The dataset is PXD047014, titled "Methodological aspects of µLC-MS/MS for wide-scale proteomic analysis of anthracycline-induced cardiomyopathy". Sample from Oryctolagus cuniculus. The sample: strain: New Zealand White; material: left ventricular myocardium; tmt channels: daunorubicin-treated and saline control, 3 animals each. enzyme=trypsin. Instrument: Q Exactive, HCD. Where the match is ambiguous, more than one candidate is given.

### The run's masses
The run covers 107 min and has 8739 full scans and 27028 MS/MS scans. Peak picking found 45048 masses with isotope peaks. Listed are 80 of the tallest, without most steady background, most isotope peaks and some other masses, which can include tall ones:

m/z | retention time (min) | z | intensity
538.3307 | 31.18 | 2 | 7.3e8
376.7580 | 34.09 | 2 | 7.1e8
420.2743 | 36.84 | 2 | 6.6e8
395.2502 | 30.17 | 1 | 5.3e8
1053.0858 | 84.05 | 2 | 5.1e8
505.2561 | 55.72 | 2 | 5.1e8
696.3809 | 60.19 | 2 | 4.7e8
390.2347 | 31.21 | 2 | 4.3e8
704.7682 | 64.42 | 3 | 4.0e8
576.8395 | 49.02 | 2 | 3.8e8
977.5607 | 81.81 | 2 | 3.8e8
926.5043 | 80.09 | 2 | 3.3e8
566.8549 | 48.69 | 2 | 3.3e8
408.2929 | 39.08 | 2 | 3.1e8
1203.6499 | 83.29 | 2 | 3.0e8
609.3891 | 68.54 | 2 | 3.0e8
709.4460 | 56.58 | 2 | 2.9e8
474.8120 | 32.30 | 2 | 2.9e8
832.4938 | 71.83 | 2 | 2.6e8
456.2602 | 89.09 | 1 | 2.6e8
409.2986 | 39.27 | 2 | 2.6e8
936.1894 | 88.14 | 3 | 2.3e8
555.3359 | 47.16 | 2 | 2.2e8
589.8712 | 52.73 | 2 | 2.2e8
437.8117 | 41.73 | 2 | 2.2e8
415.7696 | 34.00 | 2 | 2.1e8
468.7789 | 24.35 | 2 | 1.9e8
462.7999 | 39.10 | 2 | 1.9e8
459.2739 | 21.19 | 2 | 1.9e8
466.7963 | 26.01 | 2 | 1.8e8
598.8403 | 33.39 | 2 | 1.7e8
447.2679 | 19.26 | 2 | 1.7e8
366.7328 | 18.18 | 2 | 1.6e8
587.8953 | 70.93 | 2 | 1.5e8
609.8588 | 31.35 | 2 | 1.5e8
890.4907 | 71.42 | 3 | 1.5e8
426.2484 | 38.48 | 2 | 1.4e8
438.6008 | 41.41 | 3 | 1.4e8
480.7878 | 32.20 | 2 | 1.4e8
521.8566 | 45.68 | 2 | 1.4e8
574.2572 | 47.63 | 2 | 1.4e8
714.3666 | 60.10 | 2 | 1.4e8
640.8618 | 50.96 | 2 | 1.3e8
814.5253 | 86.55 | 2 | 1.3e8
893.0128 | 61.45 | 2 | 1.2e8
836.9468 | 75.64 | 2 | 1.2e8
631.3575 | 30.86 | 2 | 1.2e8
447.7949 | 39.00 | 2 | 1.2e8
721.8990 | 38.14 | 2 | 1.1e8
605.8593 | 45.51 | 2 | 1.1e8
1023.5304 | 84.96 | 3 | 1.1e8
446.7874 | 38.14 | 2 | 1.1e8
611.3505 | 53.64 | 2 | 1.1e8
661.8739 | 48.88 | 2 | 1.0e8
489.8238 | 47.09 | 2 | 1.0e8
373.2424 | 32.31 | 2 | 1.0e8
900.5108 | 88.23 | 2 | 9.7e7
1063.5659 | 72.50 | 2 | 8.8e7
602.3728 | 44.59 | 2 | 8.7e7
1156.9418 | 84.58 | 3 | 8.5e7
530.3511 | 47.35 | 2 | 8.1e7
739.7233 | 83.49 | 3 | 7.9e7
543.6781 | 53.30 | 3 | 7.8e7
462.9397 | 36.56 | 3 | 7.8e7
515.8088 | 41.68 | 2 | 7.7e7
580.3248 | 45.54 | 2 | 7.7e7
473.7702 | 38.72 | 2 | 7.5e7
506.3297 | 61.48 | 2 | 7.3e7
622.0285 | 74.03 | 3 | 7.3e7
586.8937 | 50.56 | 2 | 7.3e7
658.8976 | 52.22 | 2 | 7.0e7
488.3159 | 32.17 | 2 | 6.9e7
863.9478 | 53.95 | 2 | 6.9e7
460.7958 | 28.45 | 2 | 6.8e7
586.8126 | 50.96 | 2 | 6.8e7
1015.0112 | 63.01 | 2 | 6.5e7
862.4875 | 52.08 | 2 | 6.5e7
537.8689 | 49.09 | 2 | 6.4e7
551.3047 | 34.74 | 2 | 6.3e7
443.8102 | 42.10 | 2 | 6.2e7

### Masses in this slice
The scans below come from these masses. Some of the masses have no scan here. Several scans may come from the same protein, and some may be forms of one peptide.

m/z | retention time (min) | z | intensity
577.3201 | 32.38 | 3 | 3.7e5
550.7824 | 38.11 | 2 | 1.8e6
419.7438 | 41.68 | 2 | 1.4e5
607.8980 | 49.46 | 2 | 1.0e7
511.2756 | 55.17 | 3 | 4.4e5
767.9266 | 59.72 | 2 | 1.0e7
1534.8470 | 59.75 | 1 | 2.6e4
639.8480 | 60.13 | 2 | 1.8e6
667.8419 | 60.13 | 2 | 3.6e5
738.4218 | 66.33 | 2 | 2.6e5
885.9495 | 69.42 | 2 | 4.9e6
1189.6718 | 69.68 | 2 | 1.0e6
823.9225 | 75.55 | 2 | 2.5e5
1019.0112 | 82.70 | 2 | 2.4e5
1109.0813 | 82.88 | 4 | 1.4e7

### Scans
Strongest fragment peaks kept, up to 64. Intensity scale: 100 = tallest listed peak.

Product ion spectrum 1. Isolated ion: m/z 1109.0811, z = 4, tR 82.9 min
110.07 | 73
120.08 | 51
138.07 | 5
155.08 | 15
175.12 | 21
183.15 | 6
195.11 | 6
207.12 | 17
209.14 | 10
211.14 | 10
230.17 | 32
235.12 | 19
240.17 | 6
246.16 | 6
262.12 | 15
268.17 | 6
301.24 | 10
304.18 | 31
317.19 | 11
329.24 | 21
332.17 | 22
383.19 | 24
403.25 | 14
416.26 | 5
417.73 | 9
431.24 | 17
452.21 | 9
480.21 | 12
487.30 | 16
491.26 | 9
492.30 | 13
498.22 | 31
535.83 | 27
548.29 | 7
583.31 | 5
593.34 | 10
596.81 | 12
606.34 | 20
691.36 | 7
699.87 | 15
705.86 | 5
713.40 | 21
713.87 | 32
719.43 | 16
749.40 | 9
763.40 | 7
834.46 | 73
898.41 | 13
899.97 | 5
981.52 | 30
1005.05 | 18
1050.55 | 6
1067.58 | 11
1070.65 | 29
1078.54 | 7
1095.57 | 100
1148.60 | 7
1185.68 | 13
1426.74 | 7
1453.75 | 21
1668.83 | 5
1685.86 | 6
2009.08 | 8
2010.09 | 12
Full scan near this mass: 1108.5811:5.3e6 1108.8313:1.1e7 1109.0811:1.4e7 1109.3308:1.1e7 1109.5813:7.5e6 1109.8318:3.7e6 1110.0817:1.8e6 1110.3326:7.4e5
Marked peaks: 175.12 is y_1 +R | 246.16 is y_2 +A | 317.19 is y_3 +A | 416.26 is y_4 +V | 487.30 is y_5 +A | 713.40 is y_7 +PE | 1070.65 is y_8 +K(+229.16) | 535.83 is y_8^2 | 1185.68 is y_9 +D | 593.34 is y_9^2 | 1685.86 is y_13 | 899.97 is y_14^2 +I | 2009.08 is y_16 +PL | 1005.05 is y_16^2 | 1148.60 is y_19^2 +TGE | 1453.75 is y_25^2 | 329.24 is b_1 +(+229.16)-V | 492.30 is b_2 +Y | 606.34 is b_3 +N | 719.43 is b_4 +L | 834.46 is b_5 +D | 981.52 is b_6 +F | 1095.57 is b_7 +N | 1426.74 is b_10 +PPH | 713.87 is b_10^2 | 763.40 is b_11^2 +V | 1668.83 is y_13-NH3 | 1078.54 is b_7-NH3 | 301.24 is a_1 | 1067.58 is a_7 | 155.08 is internal PG | 183.15 is internal PL-CO | 195.11 is internal PP | 207.12 is internal PH-CO | 211.14 is internal PL | 235.12 is internal PH | 262.12 is internal FN | 268.17 is internal PGI | 332.17 is internal PPH | 383.19 is internal PGID | 431.24 is internal PPHV | 498.22 is internal PGIDD | 110.07 is Imm-H | 120.08 is Imm-F | 230.17 is tag ion | 2010.09 is y_16 iso1
Best match: (+229.16)-VYNLDFNPPHVPGIDDITGEPLIQQEDDK(+229.16)PEAVAAR at M+2
Certainty: very high
Source protein: Adenylate kinase 4, mitochondrial (AK4, G1SYD2)

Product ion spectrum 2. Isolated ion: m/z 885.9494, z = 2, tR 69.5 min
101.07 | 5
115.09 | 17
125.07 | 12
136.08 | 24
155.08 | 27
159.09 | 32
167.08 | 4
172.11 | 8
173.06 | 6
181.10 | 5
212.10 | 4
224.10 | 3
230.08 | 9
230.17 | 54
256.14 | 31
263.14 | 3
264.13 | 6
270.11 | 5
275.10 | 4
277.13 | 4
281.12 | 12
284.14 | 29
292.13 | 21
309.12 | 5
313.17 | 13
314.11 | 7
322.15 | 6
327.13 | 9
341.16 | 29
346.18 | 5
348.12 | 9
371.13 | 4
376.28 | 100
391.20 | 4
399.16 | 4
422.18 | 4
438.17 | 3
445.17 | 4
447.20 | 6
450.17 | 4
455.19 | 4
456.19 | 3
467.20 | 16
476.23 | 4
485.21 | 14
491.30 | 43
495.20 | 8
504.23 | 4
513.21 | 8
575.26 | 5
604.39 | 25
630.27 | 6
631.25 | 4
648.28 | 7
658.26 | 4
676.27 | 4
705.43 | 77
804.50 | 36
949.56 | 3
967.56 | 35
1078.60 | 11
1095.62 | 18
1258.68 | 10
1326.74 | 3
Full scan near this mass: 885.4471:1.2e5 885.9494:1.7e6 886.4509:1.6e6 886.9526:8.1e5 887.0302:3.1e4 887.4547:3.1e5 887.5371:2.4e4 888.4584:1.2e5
Marked peaks: 376.28 is y_1 +K(+229.16) | 491.30 is y_2 +D | 604.39 is y_3 +I | 705.43 is y_4 +T | 804.50 is y_5 +V | 967.56 is y_6 +Y | 1095.62 is y_7 +Q | 1258.68 is y_8 +Y | 173.06 is b_2 +GD | 230.08 is b_3 +G | 327.13 is b_4 +P | 513.21 is b_5 +W | 676.27 is b_6 +Y | 949.56 is y_6-H2O | 1078.60 is y_7-NH3 | 309.12 is b_4-H2O | 495.20 is b_5-H2O | 658.26 is b_6-H2O | 485.21 is a_5 | 648.28 is a_6 | 155.08 is internal GP | 256.14 is internal PW-CO | 263.14 is internal YV | 264.13 is internal YQ-CO | 270.11 is internal DGP | 284.14 is internal PW | 292.13 is internal YQ | 341.16 is internal GPW | 391.20 is internal QYV | 447.20 is internal PWY | 455.19 is internal YQY | 456.19 is internal DGPW | 504.23 is internal GPWY | 575.26 is internal PWYQ | 101.07 is Imm-Q | 136.08 is Imm-Y | 159.09 is Imm-W | 230.17 is tag ion
Best match: GDGPWYQYVTIDK(+229.16)
Certainty: very high
Source protein: NADH dehydrogenase [ubiquinone] 1 beta subcomplex subunit 5, mitochondrial (NDUFB5, G1TEN5)

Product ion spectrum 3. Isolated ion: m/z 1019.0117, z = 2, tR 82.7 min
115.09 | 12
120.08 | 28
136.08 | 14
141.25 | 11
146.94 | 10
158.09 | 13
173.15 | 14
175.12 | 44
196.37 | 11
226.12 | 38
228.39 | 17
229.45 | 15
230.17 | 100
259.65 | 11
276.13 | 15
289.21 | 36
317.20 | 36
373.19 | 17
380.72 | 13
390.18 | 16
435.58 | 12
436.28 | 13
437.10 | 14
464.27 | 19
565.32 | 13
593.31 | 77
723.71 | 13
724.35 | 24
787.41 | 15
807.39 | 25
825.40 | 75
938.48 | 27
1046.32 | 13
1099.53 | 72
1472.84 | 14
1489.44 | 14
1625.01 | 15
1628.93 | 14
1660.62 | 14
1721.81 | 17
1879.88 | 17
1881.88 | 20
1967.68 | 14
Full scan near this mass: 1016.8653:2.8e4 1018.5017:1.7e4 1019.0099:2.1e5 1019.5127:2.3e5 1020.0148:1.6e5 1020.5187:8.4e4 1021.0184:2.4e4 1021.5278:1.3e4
Marked peaks: 175.12 is y_1 +R | 1099.53 is y_8 | 317.20 is b_1 +(+229.16)-S | 464.27 is b_2 +F | 593.31 is b_3 +E | 724.35 is b_4 +M | 825.40 is b_5 +T | 938.48 is b_6 +I | 158.09 is y_1-NH3 | 807.39 is b_5-H2O | 289.21 is a_1 | 436.28 is a_2 | 565.32 is a_3 | 226.12 is internal PQ | 276.13 is internal QF | 373.19 is internal PQF | 390.18 is internal FQN | 120.08 is Imm-F | 136.08 is Imm-Y | 230.17 is tag ion
Best match: (+229.16)-SFEMTIPQFQNFYR
Certainty: very high
Source protein: COMM domain-containing protein 6 (COMMD6, G1TV45)

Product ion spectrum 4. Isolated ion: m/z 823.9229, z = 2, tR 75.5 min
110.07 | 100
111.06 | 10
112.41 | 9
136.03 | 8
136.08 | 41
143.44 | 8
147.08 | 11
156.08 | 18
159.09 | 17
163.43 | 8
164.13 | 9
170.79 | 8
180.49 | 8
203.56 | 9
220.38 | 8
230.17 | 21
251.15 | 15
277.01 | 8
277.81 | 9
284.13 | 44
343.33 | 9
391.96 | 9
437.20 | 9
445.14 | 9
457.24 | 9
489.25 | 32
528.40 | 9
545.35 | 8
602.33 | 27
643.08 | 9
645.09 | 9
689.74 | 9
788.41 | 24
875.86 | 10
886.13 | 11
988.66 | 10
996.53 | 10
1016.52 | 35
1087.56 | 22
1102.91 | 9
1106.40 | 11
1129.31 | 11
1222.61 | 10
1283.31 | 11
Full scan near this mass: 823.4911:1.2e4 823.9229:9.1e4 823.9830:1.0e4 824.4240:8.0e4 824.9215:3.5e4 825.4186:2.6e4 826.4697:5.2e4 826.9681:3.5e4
Marked peaks: 147.08 is y_1 +Q | 284.13 is y_2 +H | 489.25 is b_3 +(+229.16)-SGD | 602.33 is b_4 +I | 788.41 is b_5 +W | 1016.52 is b_7 +LD | 1087.56 is b_8 +A | 251.15 is internal LH | 110.07 is Imm-H | 136.08 is Imm-Y | 159.09 is Imm-W | 230.17 is tag ion
Best match: (+229.16)-SGDIWLDAYLHQ
Certainty: very high
Source protein: Fatty acid desaturase 3 (FADS3, G1TU85)

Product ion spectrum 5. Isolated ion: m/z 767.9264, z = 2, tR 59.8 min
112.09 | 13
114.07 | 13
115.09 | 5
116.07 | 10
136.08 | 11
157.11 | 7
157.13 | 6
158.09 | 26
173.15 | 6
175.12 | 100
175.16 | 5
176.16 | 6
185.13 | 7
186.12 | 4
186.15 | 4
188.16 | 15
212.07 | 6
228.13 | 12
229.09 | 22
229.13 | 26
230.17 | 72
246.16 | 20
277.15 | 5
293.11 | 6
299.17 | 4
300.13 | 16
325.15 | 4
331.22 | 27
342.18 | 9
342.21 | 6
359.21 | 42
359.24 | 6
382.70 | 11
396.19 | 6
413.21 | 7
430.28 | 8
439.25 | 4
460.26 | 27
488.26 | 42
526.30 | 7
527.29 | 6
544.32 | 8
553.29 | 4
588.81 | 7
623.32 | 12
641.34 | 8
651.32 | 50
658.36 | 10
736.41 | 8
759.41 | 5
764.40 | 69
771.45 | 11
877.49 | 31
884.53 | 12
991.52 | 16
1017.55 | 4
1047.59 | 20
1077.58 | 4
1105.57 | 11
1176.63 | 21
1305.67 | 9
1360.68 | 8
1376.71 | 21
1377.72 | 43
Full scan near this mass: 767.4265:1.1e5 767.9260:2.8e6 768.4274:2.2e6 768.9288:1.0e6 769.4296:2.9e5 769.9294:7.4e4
Marked peaks: 175.12 is y_1 +R | 246.16 is y_2 +A | 359.24 is y_3 +I | 430.28 is y_4 +A | 544.32 is y_5 +N | 658.36 is y_6 +N | 771.45 is y_7 +L | 884.53 is y_8 +L | 1047.59 is y_9 +Y | 359.21 is b_1 +(+229.16)-E | 488.26 is b_2 +E | 651.32 is b_3 +Y | 764.40 is b_4 +L | 877.49 is b_5 +L | 991.52 is b_6 +N | 1105.57 is b_7 +N | 157.11 is y_1-H2O | 158.09 is y_1-NH3 | 229.13 is y_2-NH3 | 342.21 is y_3-NH3 | 527.29 is y_5-NH3 | 641.34 is y_6-NH3 | 331.22 is a_1 | 460.26 is a_2 | 623.32 is a_3 | 736.41 is a_4 | 1077.58 is a_7 | 759.41 is precursor-NH3^2 | 157.13 is internal AI-CO | 185.13 is internal AI | 228.13 is internal LN | 229.09 is internal NN | 277.15 is internal YL | 293.11 is internal EY | 299.17 is internal NAI | 300.13 is internal NNA | 342.18 is internal LNN | 413.21 is internal LNNA | 112.09 is Imm-R-NH3 | 136.08 is Imm-Y | 230.17 is tag ion
Best match: (+229.16)-EEYLLNNAIAR
Certainty: very high
Source protein: 3-hydroxyisobutyryl-CoA hydrolase (HIBCH, G1SP32)

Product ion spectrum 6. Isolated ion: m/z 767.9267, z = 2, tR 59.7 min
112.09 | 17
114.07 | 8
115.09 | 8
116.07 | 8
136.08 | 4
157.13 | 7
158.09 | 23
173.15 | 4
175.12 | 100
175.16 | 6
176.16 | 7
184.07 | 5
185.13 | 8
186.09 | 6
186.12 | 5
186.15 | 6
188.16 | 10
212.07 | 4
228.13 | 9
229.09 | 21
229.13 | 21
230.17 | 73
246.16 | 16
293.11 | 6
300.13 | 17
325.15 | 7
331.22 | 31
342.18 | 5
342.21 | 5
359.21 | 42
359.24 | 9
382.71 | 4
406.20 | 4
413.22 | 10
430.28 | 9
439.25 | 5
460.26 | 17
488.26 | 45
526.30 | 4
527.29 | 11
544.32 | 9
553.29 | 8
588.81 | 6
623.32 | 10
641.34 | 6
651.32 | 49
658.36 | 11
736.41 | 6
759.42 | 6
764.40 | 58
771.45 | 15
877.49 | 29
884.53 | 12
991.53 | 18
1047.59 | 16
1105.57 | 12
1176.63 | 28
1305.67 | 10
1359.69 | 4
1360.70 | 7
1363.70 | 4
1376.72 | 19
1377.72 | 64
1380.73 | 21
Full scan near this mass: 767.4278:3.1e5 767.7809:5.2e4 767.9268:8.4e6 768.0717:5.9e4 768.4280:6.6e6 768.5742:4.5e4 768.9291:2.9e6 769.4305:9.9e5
The same precursor as scan 5 and at about the same time. Recurring here: that scan's y_2, y_3, y_4, y_5, y_6, y_7, y_8 and y_9.
Marked peaks: 175.12 is y_1 +R | 246.16 is y_2 +A | 359.24 is y_3 +I | 430.28 is y_4 +A | 544.32 is y_5 +N | 658.36 is y_6 +N | 771.45 is y_7 +L | 884.53 is y_8 +L | 1047.59 is y_9 +Y | 359.21 is b_1 +(+229.16)-E | 488.26 is b_2 +E | 651.32 is b_3 +Y | 764.40 is b_4 +L | 877.49 is b_5 +L | 991.53 is b_6 +N | 1105.57 is b_7 +N | 158.09 is y_1-NH3 | 229.13 is y_2-NH3 | 342.21 is y_3-NH3 | 527.29 is y_5-NH3 | 641.34 is y_6-NH3 | 331.22 is a_1 | 460.26 is a_2 | 623.32 is a_3 | 736.41 is a_4 | 759.42 is precursor-NH3^2 | 157.13 is internal AI-CO | 185.13 is internal AI | 186.09 is internal NA | 228.13 is internal LN | 229.09 is internal NN | 293.11 is internal EY | 300.13 is internal NNA | 342.18 is internal LNN | 406.20 is internal EYL | 413.22 is internal LNNA | 112.09 is Imm-R-NH3 | 136.08 is Imm-Y | 230.17 is tag ion
Best match: (+229.16)-EEYLLNNAIAR
Certainty: very high
Source protein: 3-hydroxyisobutyryl-CoA hydrolase (HIBCH, G1SP32)

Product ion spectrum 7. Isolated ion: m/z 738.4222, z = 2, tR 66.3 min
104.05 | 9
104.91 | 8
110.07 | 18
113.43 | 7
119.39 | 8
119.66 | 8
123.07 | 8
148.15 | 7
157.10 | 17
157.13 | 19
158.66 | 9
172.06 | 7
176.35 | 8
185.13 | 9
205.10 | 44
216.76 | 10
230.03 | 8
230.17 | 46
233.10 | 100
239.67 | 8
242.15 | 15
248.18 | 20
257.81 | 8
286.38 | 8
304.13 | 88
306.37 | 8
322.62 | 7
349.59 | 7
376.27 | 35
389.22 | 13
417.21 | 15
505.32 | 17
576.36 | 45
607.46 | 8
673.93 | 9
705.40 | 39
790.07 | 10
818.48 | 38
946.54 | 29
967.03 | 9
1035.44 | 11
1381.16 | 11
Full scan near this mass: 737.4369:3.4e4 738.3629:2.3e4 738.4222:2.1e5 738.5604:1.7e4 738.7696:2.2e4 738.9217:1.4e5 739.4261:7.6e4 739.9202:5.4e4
Marked peaks: 376.27 is y_1 +K(+229.16) | 505.32 is y_2 +E | 576.36 is y_3 +A | 705.40 is y_4 +E | 818.48 is y_5 +I | 946.54 is y_6 +Q | 233.10 is b_2 +TM | 304.13 is b_3 +A | 417.21 is b_4 +I | 205.10 is a_2 | 389.22 is a_4 | 157.13 is internal AI-CO | 185.13 is internal AI | 242.15 is internal LQ | 104.05 is Imm-M | 230.17 is tag ion
Best match: TMAILQIEAEK(+229.16)
Certainty: very high
Source protein: NADH dehydrogenase [ubiquinone] 1 beta subcomplex subunit 5, mitochondrial (NDUFB5, G1TEN5)

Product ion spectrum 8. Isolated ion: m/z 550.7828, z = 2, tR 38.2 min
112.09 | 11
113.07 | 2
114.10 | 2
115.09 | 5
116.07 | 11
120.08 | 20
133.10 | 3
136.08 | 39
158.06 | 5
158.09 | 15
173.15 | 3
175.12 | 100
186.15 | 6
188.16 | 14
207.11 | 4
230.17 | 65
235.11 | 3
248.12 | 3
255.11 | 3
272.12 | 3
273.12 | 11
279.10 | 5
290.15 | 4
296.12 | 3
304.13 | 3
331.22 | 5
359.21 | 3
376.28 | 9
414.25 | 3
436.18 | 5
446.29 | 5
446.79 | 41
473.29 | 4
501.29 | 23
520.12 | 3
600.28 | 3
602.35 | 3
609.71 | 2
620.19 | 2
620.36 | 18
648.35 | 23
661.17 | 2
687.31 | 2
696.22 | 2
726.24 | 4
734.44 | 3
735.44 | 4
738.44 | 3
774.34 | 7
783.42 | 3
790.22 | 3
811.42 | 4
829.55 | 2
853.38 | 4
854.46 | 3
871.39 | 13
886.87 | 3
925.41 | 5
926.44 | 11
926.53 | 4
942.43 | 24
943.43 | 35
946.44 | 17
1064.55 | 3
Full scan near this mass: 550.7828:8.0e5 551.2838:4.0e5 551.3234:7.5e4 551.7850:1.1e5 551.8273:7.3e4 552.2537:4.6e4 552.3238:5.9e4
Marked peaks: 175.12 is y_1 +R | 290.15 is y_2 +D | 600.28 is y_4 +FY | 687.31 is y_5 +S | 774.34 is y_6 +S | 414.25 is b_2 +(+229.16)-PS | 501.29 is b_3 +S | 648.35 is b_4 +F | 811.42 is b_5 +Y | 158.09 is y_1-NH3 | 273.12 is y_2-NH3 | 436.18 is y_3-NH3 | 473.29 is a_3 | 620.36 is a_4 | 783.42 is a_5 | 207.11 is internal SF-CO | 235.11 is internal SF | 279.10 is internal YD | 112.09 is Imm-R-NH3 | 120.08 is Imm-F | 136.08 is Imm-Y | 230.17 is tag ion
Best match: (+229.16)-PSSFYDR
Certainty: very high
Source protein: NADH dehydrogenase [ubiquinone] 1 beta subcomplex subunit 5, mitochondrial (NDUFB5, G1TEN5)

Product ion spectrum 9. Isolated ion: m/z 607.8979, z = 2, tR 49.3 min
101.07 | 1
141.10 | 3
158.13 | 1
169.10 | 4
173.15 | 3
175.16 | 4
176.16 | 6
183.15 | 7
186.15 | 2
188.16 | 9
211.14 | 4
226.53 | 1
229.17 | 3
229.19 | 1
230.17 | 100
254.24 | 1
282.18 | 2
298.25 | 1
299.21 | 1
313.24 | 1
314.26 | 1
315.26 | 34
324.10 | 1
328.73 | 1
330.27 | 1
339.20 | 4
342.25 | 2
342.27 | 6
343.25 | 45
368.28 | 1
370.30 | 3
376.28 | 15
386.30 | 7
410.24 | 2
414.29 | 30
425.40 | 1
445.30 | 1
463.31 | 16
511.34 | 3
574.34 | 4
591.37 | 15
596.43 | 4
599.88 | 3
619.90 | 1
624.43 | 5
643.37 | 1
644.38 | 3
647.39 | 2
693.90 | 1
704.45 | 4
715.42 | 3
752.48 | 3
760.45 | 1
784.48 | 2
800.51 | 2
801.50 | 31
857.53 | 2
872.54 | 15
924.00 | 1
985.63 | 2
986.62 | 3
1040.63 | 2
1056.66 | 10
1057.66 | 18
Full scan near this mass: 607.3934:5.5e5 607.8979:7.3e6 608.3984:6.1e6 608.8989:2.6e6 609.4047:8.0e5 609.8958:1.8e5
Marked peaks: 376.28 is y_1 +K(+229.16) | 463.31 is y_2 +S | 591.37 is y_3 +Q | 704.45 is y_4 +I | 801.50 is y_5 +P | 872.54 is y_6 +A | 343.25 is b_1 +(+229.16)-I | 414.29 is b_2 +A | 511.34 is b_3 +P | 624.43 is b_4 +I | 752.48 is b_5 +Q | 445.30 is y_2-H2O | 574.34 is y_3-NH3 | 315.26 is a_1 | 386.30 is a_2 | 596.43 is a_4 | 141.10 is internal AP-CO | 169.10 is internal AP | 183.15 is internal PI-CO | 211.14 is internal PI | 282.18 is internal API | 339.20 is internal PIQ | 410.24 is internal APIQ | 101.07 is Imm-Q | 230.17 is tag ion
Best match: (+229.16)-IAPIQSK(+229.16)
Certainty: very high
Source protein: Adenylate kinase 4, mitochondrial (AK4, G1SYD2)

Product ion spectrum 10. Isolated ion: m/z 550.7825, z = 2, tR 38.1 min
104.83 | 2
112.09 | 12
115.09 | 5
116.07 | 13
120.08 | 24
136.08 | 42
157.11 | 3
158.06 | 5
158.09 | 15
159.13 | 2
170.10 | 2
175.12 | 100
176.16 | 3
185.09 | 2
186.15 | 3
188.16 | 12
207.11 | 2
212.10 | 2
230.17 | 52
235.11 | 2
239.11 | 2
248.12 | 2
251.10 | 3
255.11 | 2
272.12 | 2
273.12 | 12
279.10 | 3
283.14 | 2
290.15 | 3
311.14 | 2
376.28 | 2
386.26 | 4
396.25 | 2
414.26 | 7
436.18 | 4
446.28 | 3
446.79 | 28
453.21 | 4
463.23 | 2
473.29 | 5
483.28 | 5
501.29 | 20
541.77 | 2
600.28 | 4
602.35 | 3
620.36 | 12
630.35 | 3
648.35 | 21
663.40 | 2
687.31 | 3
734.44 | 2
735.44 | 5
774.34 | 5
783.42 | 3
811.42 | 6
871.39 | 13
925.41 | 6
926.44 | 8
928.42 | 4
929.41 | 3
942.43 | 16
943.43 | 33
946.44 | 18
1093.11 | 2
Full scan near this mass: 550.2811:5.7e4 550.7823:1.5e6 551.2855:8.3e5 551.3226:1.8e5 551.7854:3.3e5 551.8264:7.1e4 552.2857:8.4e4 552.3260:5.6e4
The same precursor as scan 8 and at about the same time. The peaks in common include that scan's b_3, b_4, b_5, y_1, y_2, y_4, y_5 and y_6.
Marked peaks: 175.12 is y_1 +R | 290.15 is y_2 +D | 453.21 is y_3 +Y | 600.28 is y_4 +F | 687.31 is y_5 +S | 774.34 is y_6 +S | 414.26 is b_2 +(+229.16)-PS | 501.29 is b_3 +S | 648.35 is b_4 +F | 811.42 is b_5 +Y | 926.44 is b_6 +D | 157.11 is y_1-H2O | 158.09 is y_1-NH3 | 273.12 is y_2-NH3 | 436.18 is y_3-NH3 | 396.25 is b_2-H2O | 483.28 is b_3-H2O | 630.35 is b_4-H2O | 386.26 is a_2 | 473.29 is a_3 | 620.36 is a_4 | 783.42 is a_5 | 541.77 is precursor-H2O^2 | 207.11 is internal SF-CO | 235.11 is internal SF | 251.10 is internal YD-CO | 279.10 is internal YD | 283.14 is internal FY-CO | 311.14 is internal FY | 112.09 is Imm-R-NH3 | 120.08 is Imm-F | 136.08 is Imm-Y | 230.17 is tag ion
Best match: (+229.16)-PSSFYDR
Certainty: very high
Source protein: NADH dehydrogenase [ubiquinone] 1 beta subcomplex subunit 5, mitochondrial (NDUFB5, G1TEN5)

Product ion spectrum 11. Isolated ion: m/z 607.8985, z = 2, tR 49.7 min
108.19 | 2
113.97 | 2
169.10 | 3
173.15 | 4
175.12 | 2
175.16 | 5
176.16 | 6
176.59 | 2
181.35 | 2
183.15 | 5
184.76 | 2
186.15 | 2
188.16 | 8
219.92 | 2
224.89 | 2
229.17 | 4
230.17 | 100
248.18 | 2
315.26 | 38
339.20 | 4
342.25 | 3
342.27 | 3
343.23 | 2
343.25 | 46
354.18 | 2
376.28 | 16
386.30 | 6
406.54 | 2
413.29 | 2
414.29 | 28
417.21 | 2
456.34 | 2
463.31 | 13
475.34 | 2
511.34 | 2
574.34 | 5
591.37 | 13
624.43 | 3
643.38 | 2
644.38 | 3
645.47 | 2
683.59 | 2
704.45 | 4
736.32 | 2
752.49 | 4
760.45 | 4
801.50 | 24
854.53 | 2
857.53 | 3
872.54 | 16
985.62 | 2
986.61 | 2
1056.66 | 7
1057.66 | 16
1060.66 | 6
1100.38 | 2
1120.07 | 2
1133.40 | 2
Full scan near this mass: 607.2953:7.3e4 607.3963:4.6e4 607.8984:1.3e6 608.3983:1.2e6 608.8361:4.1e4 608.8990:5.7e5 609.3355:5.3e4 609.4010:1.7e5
The same precursor as scan 9 and at about the same time. The peaks in common include scan 9's b_4, b_5, y_1, y_2, y_3, y_4, y_5 and y_6.
Marked peaks: 376.28 is y_1 +K(+229.16) | 463.31 is y_2 +S | 591.37 is y_3 +Q | 704.45 is y_4 +I | 801.50 is y_5 +P | 872.54 is y_6 +A | 343.25 is b_1 +(+229.16)-I | 414.29 is b_2 +A | 511.34 is b_3 +P | 624.43 is b_4 +I | 752.49 is b_5 +Q | 574.34 is y_3-NH3 | 854.53 is y_6-H2O | 315.26 is a_1 | 386.30 is a_2 | 169.10 is internal AP | 339.20 is internal PIQ | 230.17 is tag ion
Best match: (+229.16)-IAPIQSK(+229.16)
Certainty: very high
Source protein: Adenylate kinase 4, mitochondrial (AK4, G1SYD2)

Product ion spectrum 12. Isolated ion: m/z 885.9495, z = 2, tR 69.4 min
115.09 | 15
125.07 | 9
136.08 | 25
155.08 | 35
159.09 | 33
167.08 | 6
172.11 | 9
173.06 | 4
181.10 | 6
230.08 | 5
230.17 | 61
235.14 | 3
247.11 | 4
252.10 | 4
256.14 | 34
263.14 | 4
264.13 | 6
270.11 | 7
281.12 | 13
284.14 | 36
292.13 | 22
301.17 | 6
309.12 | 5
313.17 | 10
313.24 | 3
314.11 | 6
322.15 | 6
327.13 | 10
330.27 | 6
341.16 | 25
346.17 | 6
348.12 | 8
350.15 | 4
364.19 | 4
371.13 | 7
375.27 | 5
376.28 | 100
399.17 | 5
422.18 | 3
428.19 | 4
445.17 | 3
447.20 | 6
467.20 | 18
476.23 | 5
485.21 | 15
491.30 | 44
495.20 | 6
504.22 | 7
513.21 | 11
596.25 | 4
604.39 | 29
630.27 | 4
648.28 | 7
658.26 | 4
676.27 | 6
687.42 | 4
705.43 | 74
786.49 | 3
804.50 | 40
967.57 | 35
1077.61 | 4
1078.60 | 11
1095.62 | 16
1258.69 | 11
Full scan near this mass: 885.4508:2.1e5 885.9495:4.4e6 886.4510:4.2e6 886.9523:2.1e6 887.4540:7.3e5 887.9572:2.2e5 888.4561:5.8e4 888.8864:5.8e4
The same precursor as scan 2 and at about the same time. Recurring here: scan 2's y_1, y_2, y_3, y_4, y_5, y_6, y_7 and y_8.
Marked peaks: 376.28 is y_1 +K(+229.16) | 491.30 is y_2 +D | 604.39 is y_3 +I | 705.43 is y_4 +T | 804.50 is y_5 +V | 967.57 is y_6 +Y | 1095.62 is y_7 +Q | 1258.69 is y_8 +Y | 173.06 is b_2 +GD | 230.08 is b_3 +G | 327.13 is b_4 +P | 513.21 is b_5 +W | 676.27 is b_6 +Y | 687.42 is y_4-H2O | 786.49 is y_5-H2O | 1077.61 is y_7-H2O | 1078.60 is y_7-NH3 | 309.12 is b_4-H2O | 495.20 is b_5-H2O | 658.26 is b_6-H2O | 485.21 is a_5 | 648.28 is a_6 | 155.08 is internal GP | 235.14 is internal YV-CO | 256.14 is internal PW-CO | 263.14 is internal YV | 264.13 is internal YQ-CO | 270.11 is internal DGP | 284.14 is internal PW | 292.13 is internal YQ | 322.15 is internal WY-CO | 341.16 is internal GPW | 346.17 is internal YVT-H2O | 350.15 is internal WY | 364.19 is internal YVT | 447.20 is internal PWY | 504.22 is internal GPWY | 136.08 is Imm-Y | 159.09 is Imm-W | 230.17 is tag ion
Best match: GDGPWYQYVTIDK(+229.16)
Certainty: very high
Source protein: NADH dehydrogenase [ubiquinone] 1 beta subcomplex subunit 5, mitochondrial (NDUFB5, G1TEN5)

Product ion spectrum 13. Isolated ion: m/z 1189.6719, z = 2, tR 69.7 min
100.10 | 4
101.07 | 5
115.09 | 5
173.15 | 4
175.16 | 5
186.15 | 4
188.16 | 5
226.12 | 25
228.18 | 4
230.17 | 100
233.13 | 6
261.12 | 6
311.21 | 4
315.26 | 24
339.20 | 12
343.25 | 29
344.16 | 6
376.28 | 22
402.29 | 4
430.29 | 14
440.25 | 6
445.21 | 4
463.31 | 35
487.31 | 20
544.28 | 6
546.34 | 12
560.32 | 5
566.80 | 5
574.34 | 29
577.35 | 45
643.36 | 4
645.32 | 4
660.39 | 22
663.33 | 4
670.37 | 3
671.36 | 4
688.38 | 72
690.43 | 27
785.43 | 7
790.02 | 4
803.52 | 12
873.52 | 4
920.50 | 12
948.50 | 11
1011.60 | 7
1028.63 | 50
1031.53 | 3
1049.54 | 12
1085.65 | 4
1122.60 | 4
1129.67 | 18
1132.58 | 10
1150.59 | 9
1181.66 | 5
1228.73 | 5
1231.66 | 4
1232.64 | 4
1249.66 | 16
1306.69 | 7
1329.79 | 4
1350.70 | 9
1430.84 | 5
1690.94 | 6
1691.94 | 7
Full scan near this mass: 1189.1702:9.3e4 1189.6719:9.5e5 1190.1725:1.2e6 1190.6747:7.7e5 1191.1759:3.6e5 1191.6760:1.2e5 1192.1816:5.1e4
Marked peaks: 376.28 is y_1 +K(+229.16) | 463.31 is y_2 +S | 577.35 is y_3 +N | 690.43 is y_4 +I | 803.52 is y_5 +I | 1028.63 is y_7 +PQ | 1129.67 is y_8 +T | 1228.73 is y_9 +V | 1329.79 is y_10 +T | 1430.84 is y_11 +T | 1690.94 is y_13 +PY | 343.25 is b_1 +(+229.16)-L | 430.29 is b_2 +S | 487.31 is b_3 +G | 574.34 is b_4 +S | 688.38 is b_5 +N | 785.43 is b_6 +P | 948.50 is b_7 +Y | 1049.54 is b_8 +T | 1150.59 is b_9 +T | 1249.66 is b_10 +V | 1350.70 is b_11 +T | 560.32 is y_3-NH3 | 1011.60 is y_7-NH3 | 670.37 is b_5-H2O | 671.36 is b_5-NH3 | 1031.53 is b_8-H2O | 1132.58 is b_9-H2O | 1231.66 is b_10-H2O | 1232.64 is b_10-NH3 | 315.26 is a_1 | 402.29 is a_2 | 546.34 is a_4 | 660.39 is a_5 | 920.50 is a_7 | 1122.60 is a_9 | 226.12 is internal PQ | 233.13 is internal PY-CO | 261.12 is internal PY | 339.20 is internal PQI | 440.25 is internal TPQI | 663.33 is internal PYTTVT | 101.07 is Imm-Q | 230.17 is tag ion | 1691.94 is y_13 iso1
Best match: (+229.16)-LSGSNPYTTVTPQIINSK(+229.16)
Certainty: very high
Source protein: Actinin alpha 4 (ACTN4, G1TUC8)

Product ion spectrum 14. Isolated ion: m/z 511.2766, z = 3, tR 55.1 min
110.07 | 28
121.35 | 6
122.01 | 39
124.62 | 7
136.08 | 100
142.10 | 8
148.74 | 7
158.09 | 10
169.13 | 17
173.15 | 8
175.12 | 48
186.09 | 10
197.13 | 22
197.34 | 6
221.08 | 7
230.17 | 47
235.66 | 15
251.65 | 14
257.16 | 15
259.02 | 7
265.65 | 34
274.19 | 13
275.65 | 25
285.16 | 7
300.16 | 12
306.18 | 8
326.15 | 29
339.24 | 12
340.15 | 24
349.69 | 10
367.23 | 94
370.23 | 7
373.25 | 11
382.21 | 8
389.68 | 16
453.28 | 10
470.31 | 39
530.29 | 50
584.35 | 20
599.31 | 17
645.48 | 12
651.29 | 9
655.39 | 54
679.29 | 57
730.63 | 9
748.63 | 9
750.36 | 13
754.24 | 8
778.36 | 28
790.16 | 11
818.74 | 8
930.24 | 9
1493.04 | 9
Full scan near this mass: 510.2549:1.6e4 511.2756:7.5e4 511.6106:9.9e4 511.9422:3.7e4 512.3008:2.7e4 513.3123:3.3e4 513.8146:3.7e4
Marked peaks: 175.12 is y_1 +R | 274.19 is y_2 +V | 373.25 is y_3 +V | 470.31 is y_4 +P | 235.66 is y_4^2 | 584.35 is y_5 +N | 655.39 is y_6 +A | 367.23 is b_1 +(+229.16)-H | 530.29 is b_2 +Y | 265.65 is b_2^2 | 679.29 is b_3 +C(+45.99) | 340.15 is b_3^2 | 778.36 is b_4 +V | 389.68 is b_4^2 | 158.09 is y_1-NH3 | 257.16 is y_2-NH3 | 453.28 is y_4-NH3 | 339.24 is a_1 | 651.29 is a_3 | 750.36 is a_4 | 169.13 is internal PV-CO | 186.09 is internal AN | 197.13 is internal PV | 285.16 is internal VAN | 382.21 is internal VANP | 110.07 is Imm-H | 136.08 is Imm-Y | 230.17 is tag ion
Best match: (+229.16)-HYC(+45.99)VVANPVVR
Certainty: very high
Source protein: Major vault protein (MVP, G1SVM1)

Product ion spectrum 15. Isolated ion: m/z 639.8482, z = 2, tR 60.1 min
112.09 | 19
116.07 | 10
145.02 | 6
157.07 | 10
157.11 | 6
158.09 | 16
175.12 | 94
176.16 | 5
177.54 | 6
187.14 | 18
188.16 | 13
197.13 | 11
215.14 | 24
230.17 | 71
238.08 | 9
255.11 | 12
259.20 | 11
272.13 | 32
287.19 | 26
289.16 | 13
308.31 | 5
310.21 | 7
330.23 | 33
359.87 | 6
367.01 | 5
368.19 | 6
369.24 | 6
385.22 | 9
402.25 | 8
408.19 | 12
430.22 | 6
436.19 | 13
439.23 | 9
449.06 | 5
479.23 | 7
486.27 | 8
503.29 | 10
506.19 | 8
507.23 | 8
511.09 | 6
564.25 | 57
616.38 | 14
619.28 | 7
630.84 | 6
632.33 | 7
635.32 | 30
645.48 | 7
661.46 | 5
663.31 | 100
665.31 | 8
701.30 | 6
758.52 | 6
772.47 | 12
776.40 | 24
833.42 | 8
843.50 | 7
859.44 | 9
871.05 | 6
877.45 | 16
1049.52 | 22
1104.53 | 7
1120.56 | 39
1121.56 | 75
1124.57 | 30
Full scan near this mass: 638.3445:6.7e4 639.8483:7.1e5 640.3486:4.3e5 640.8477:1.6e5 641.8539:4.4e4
Marked peaks: 175.12 is y_1 +R | 289.16 is y_2 +N | 402.25 is y_3 +L | 503.29 is y_4 +T | 616.38 is y_5 +I | 772.47 is y_7 +GV | 843.50 is y_8 +A | 287.19 is b_1 +(+229.16)-G | 436.19 is b_2 +C(+45.99) | 507.23 is b_3 +A | 564.25 is b_4 +G | 663.31 is b_5 +V | 776.40 is b_6 +I | 877.45 is b_7 +T | 157.11 is y_1-H2O | 158.09 is y_1-NH3 | 272.13 is y_2-NH3 | 385.22 is y_3-NH3 | 486.27 is y_4-NH3 | 859.44 is b_7-H2O | 259.20 is a_1 | 408.19 is a_2 | 479.23 is a_3 | 635.32 is a_5 | 630.84 is precursor-H2O^2 | 187.14 is internal IT-CO | 197.13 is internal IT-H2O | 215.14 is internal IT | 112.09 is Imm-R-NH3 | 230.17 is tag ion
Best match: (+229.16)-GC(+45.99)AGVITLNR
Certainty: very high
Source protein: 3-hydroxyisobutyryl-CoA hydrolase (HIBCH, G1SP32)

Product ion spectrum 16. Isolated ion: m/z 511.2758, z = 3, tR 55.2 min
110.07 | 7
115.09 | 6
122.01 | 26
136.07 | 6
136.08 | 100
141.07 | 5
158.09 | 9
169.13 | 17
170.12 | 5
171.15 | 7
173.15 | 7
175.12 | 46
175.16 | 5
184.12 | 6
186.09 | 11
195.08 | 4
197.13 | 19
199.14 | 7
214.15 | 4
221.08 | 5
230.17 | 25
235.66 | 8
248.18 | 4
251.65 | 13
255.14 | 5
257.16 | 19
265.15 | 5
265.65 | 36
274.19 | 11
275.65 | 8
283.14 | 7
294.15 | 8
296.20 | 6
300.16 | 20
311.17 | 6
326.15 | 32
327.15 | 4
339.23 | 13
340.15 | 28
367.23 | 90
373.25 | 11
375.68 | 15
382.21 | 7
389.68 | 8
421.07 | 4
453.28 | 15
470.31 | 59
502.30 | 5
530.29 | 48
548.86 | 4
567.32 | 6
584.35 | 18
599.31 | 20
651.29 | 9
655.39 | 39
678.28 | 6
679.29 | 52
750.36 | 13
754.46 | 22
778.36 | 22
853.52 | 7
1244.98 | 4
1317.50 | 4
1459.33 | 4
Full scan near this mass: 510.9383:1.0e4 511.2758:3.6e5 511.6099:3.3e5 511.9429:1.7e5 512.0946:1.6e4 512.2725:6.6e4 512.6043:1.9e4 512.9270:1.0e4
The same precursor as scan 14 and at about the same time. Shared peaks include scan 14's b_4^2, y_1, y_2, y_3, y_4, y_4^2, y_5 and y_6.
Marked peaks: 175.12 is y_1 +R | 274.19 is y_2 +V | 373.25 is y_3 +V | 470.31 is y_4 +P | 235.66 is y_4^2 | 584.35 is y_5 +N | 655.39 is y_6 +A | 754.46 is y_7 +V | 853.52 is y_8 +V | 367.23 is b_1 +(+229.16)-H | 184.12 is b_1^2 | 530.29 is b_2 +Y | 265.65 is b_2^2 | 679.29 is b_3 +C(+45.99) | 340.15 is b_3^2 | 778.36 is b_4 +V | 389.68 is b_4^2 | 158.09 is y_1-NH3 | 257.16 is y_2-NH3 | 453.28 is y_4-NH3 | 567.32 is y_5-NH3 | 339.23 is a_1 | 502.30 is a_2 | 651.29 is a_3 | 750.36 is a_4 | 169.13 is internal PV-CO | 171.15 is internal VV-CO | 186.09 is internal AN | 197.13 is internal PV | 199.14 is internal VV | 283.14 is internal ANP | 296.20 is internal PVV | 311.17 is internal NPV | 382.21 is internal VANP | 110.07 is Imm-H | 136.08 is Imm-Y | 230.17 is tag ion
Best match: (+229.16)-HYC(+45.99)VVANPVVR
Certainty: very high
Source protein: Major vault protein (MVP, G1SVM1)

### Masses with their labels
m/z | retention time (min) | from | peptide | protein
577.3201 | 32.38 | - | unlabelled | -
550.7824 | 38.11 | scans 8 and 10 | (+229.16)-PSSFYDR | NDUFB5
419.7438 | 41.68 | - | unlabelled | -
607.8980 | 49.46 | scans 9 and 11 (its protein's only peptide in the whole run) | (+229.16)-IAPIQSK(+229.16) | AK4 (rests on one peptide)
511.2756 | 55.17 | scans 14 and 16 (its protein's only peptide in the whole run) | (+229.16)-HYC(+45.99)VVANPVVR | MVP (rests on one peptide)
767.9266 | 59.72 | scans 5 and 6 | (+229.16)-EEYLLNNAIAR | HIBCH
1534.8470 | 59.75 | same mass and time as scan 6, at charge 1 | (+229.16)-EEYLLNNAIAR | HIBCH
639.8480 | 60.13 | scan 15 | (+229.16)-GC(+45.99)AGVITLNR | HIBCH
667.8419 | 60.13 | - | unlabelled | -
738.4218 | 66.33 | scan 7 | TMAILQIEAEK(+229.16) | NDUFB5
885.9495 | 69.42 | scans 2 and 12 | GDGPWYQYVTIDK(+229.16) | NDUFB5
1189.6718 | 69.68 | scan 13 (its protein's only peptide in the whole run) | (+229.16)-LSGSNPYTTVTPQIINSK(+229.16) | ACTN4 (rests on one peptide)
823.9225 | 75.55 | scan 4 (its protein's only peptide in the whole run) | (+229.16)-SGDIWLDAYLHQ | FADS3 (rests on one peptide)
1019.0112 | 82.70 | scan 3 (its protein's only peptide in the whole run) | (+229.16)-SFEMTIPQFQNFYR | COMMD6 (rests on one peptide)
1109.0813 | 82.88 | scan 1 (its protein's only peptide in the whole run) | (+229.16)-VYNLDFNPPHVPGIDDITGEPLIQQEDDK(+229.16)PEAVAAR at M+2 | AK4 (rests on one peptide)

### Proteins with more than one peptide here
- Scans 1, 9 and 11: 2 peptides of Adenylate kinase 4, mitochondrial (AK4, G1SYD2). These scans cover residues 135-170 and 214-220 of its 223 residues.
- Scans 2, 7, 8, 10 and 12: 3 peptides of NADH dehydrogenase [ubiquinone] 1 beta subcomplex subunit 5, mitochondrial (NDUFB5, G1TEN5). These scans cover residues 59-65, 136-146 and 164-176 of its 189 residues.
- Scans 5, 6 and 15: 2 peptides of 3-hydroxyisobutyryl-CoA hydrolase (HIBCH, G1SP32). These scans cover residues 44-53 and 120-130 of its 386 residues.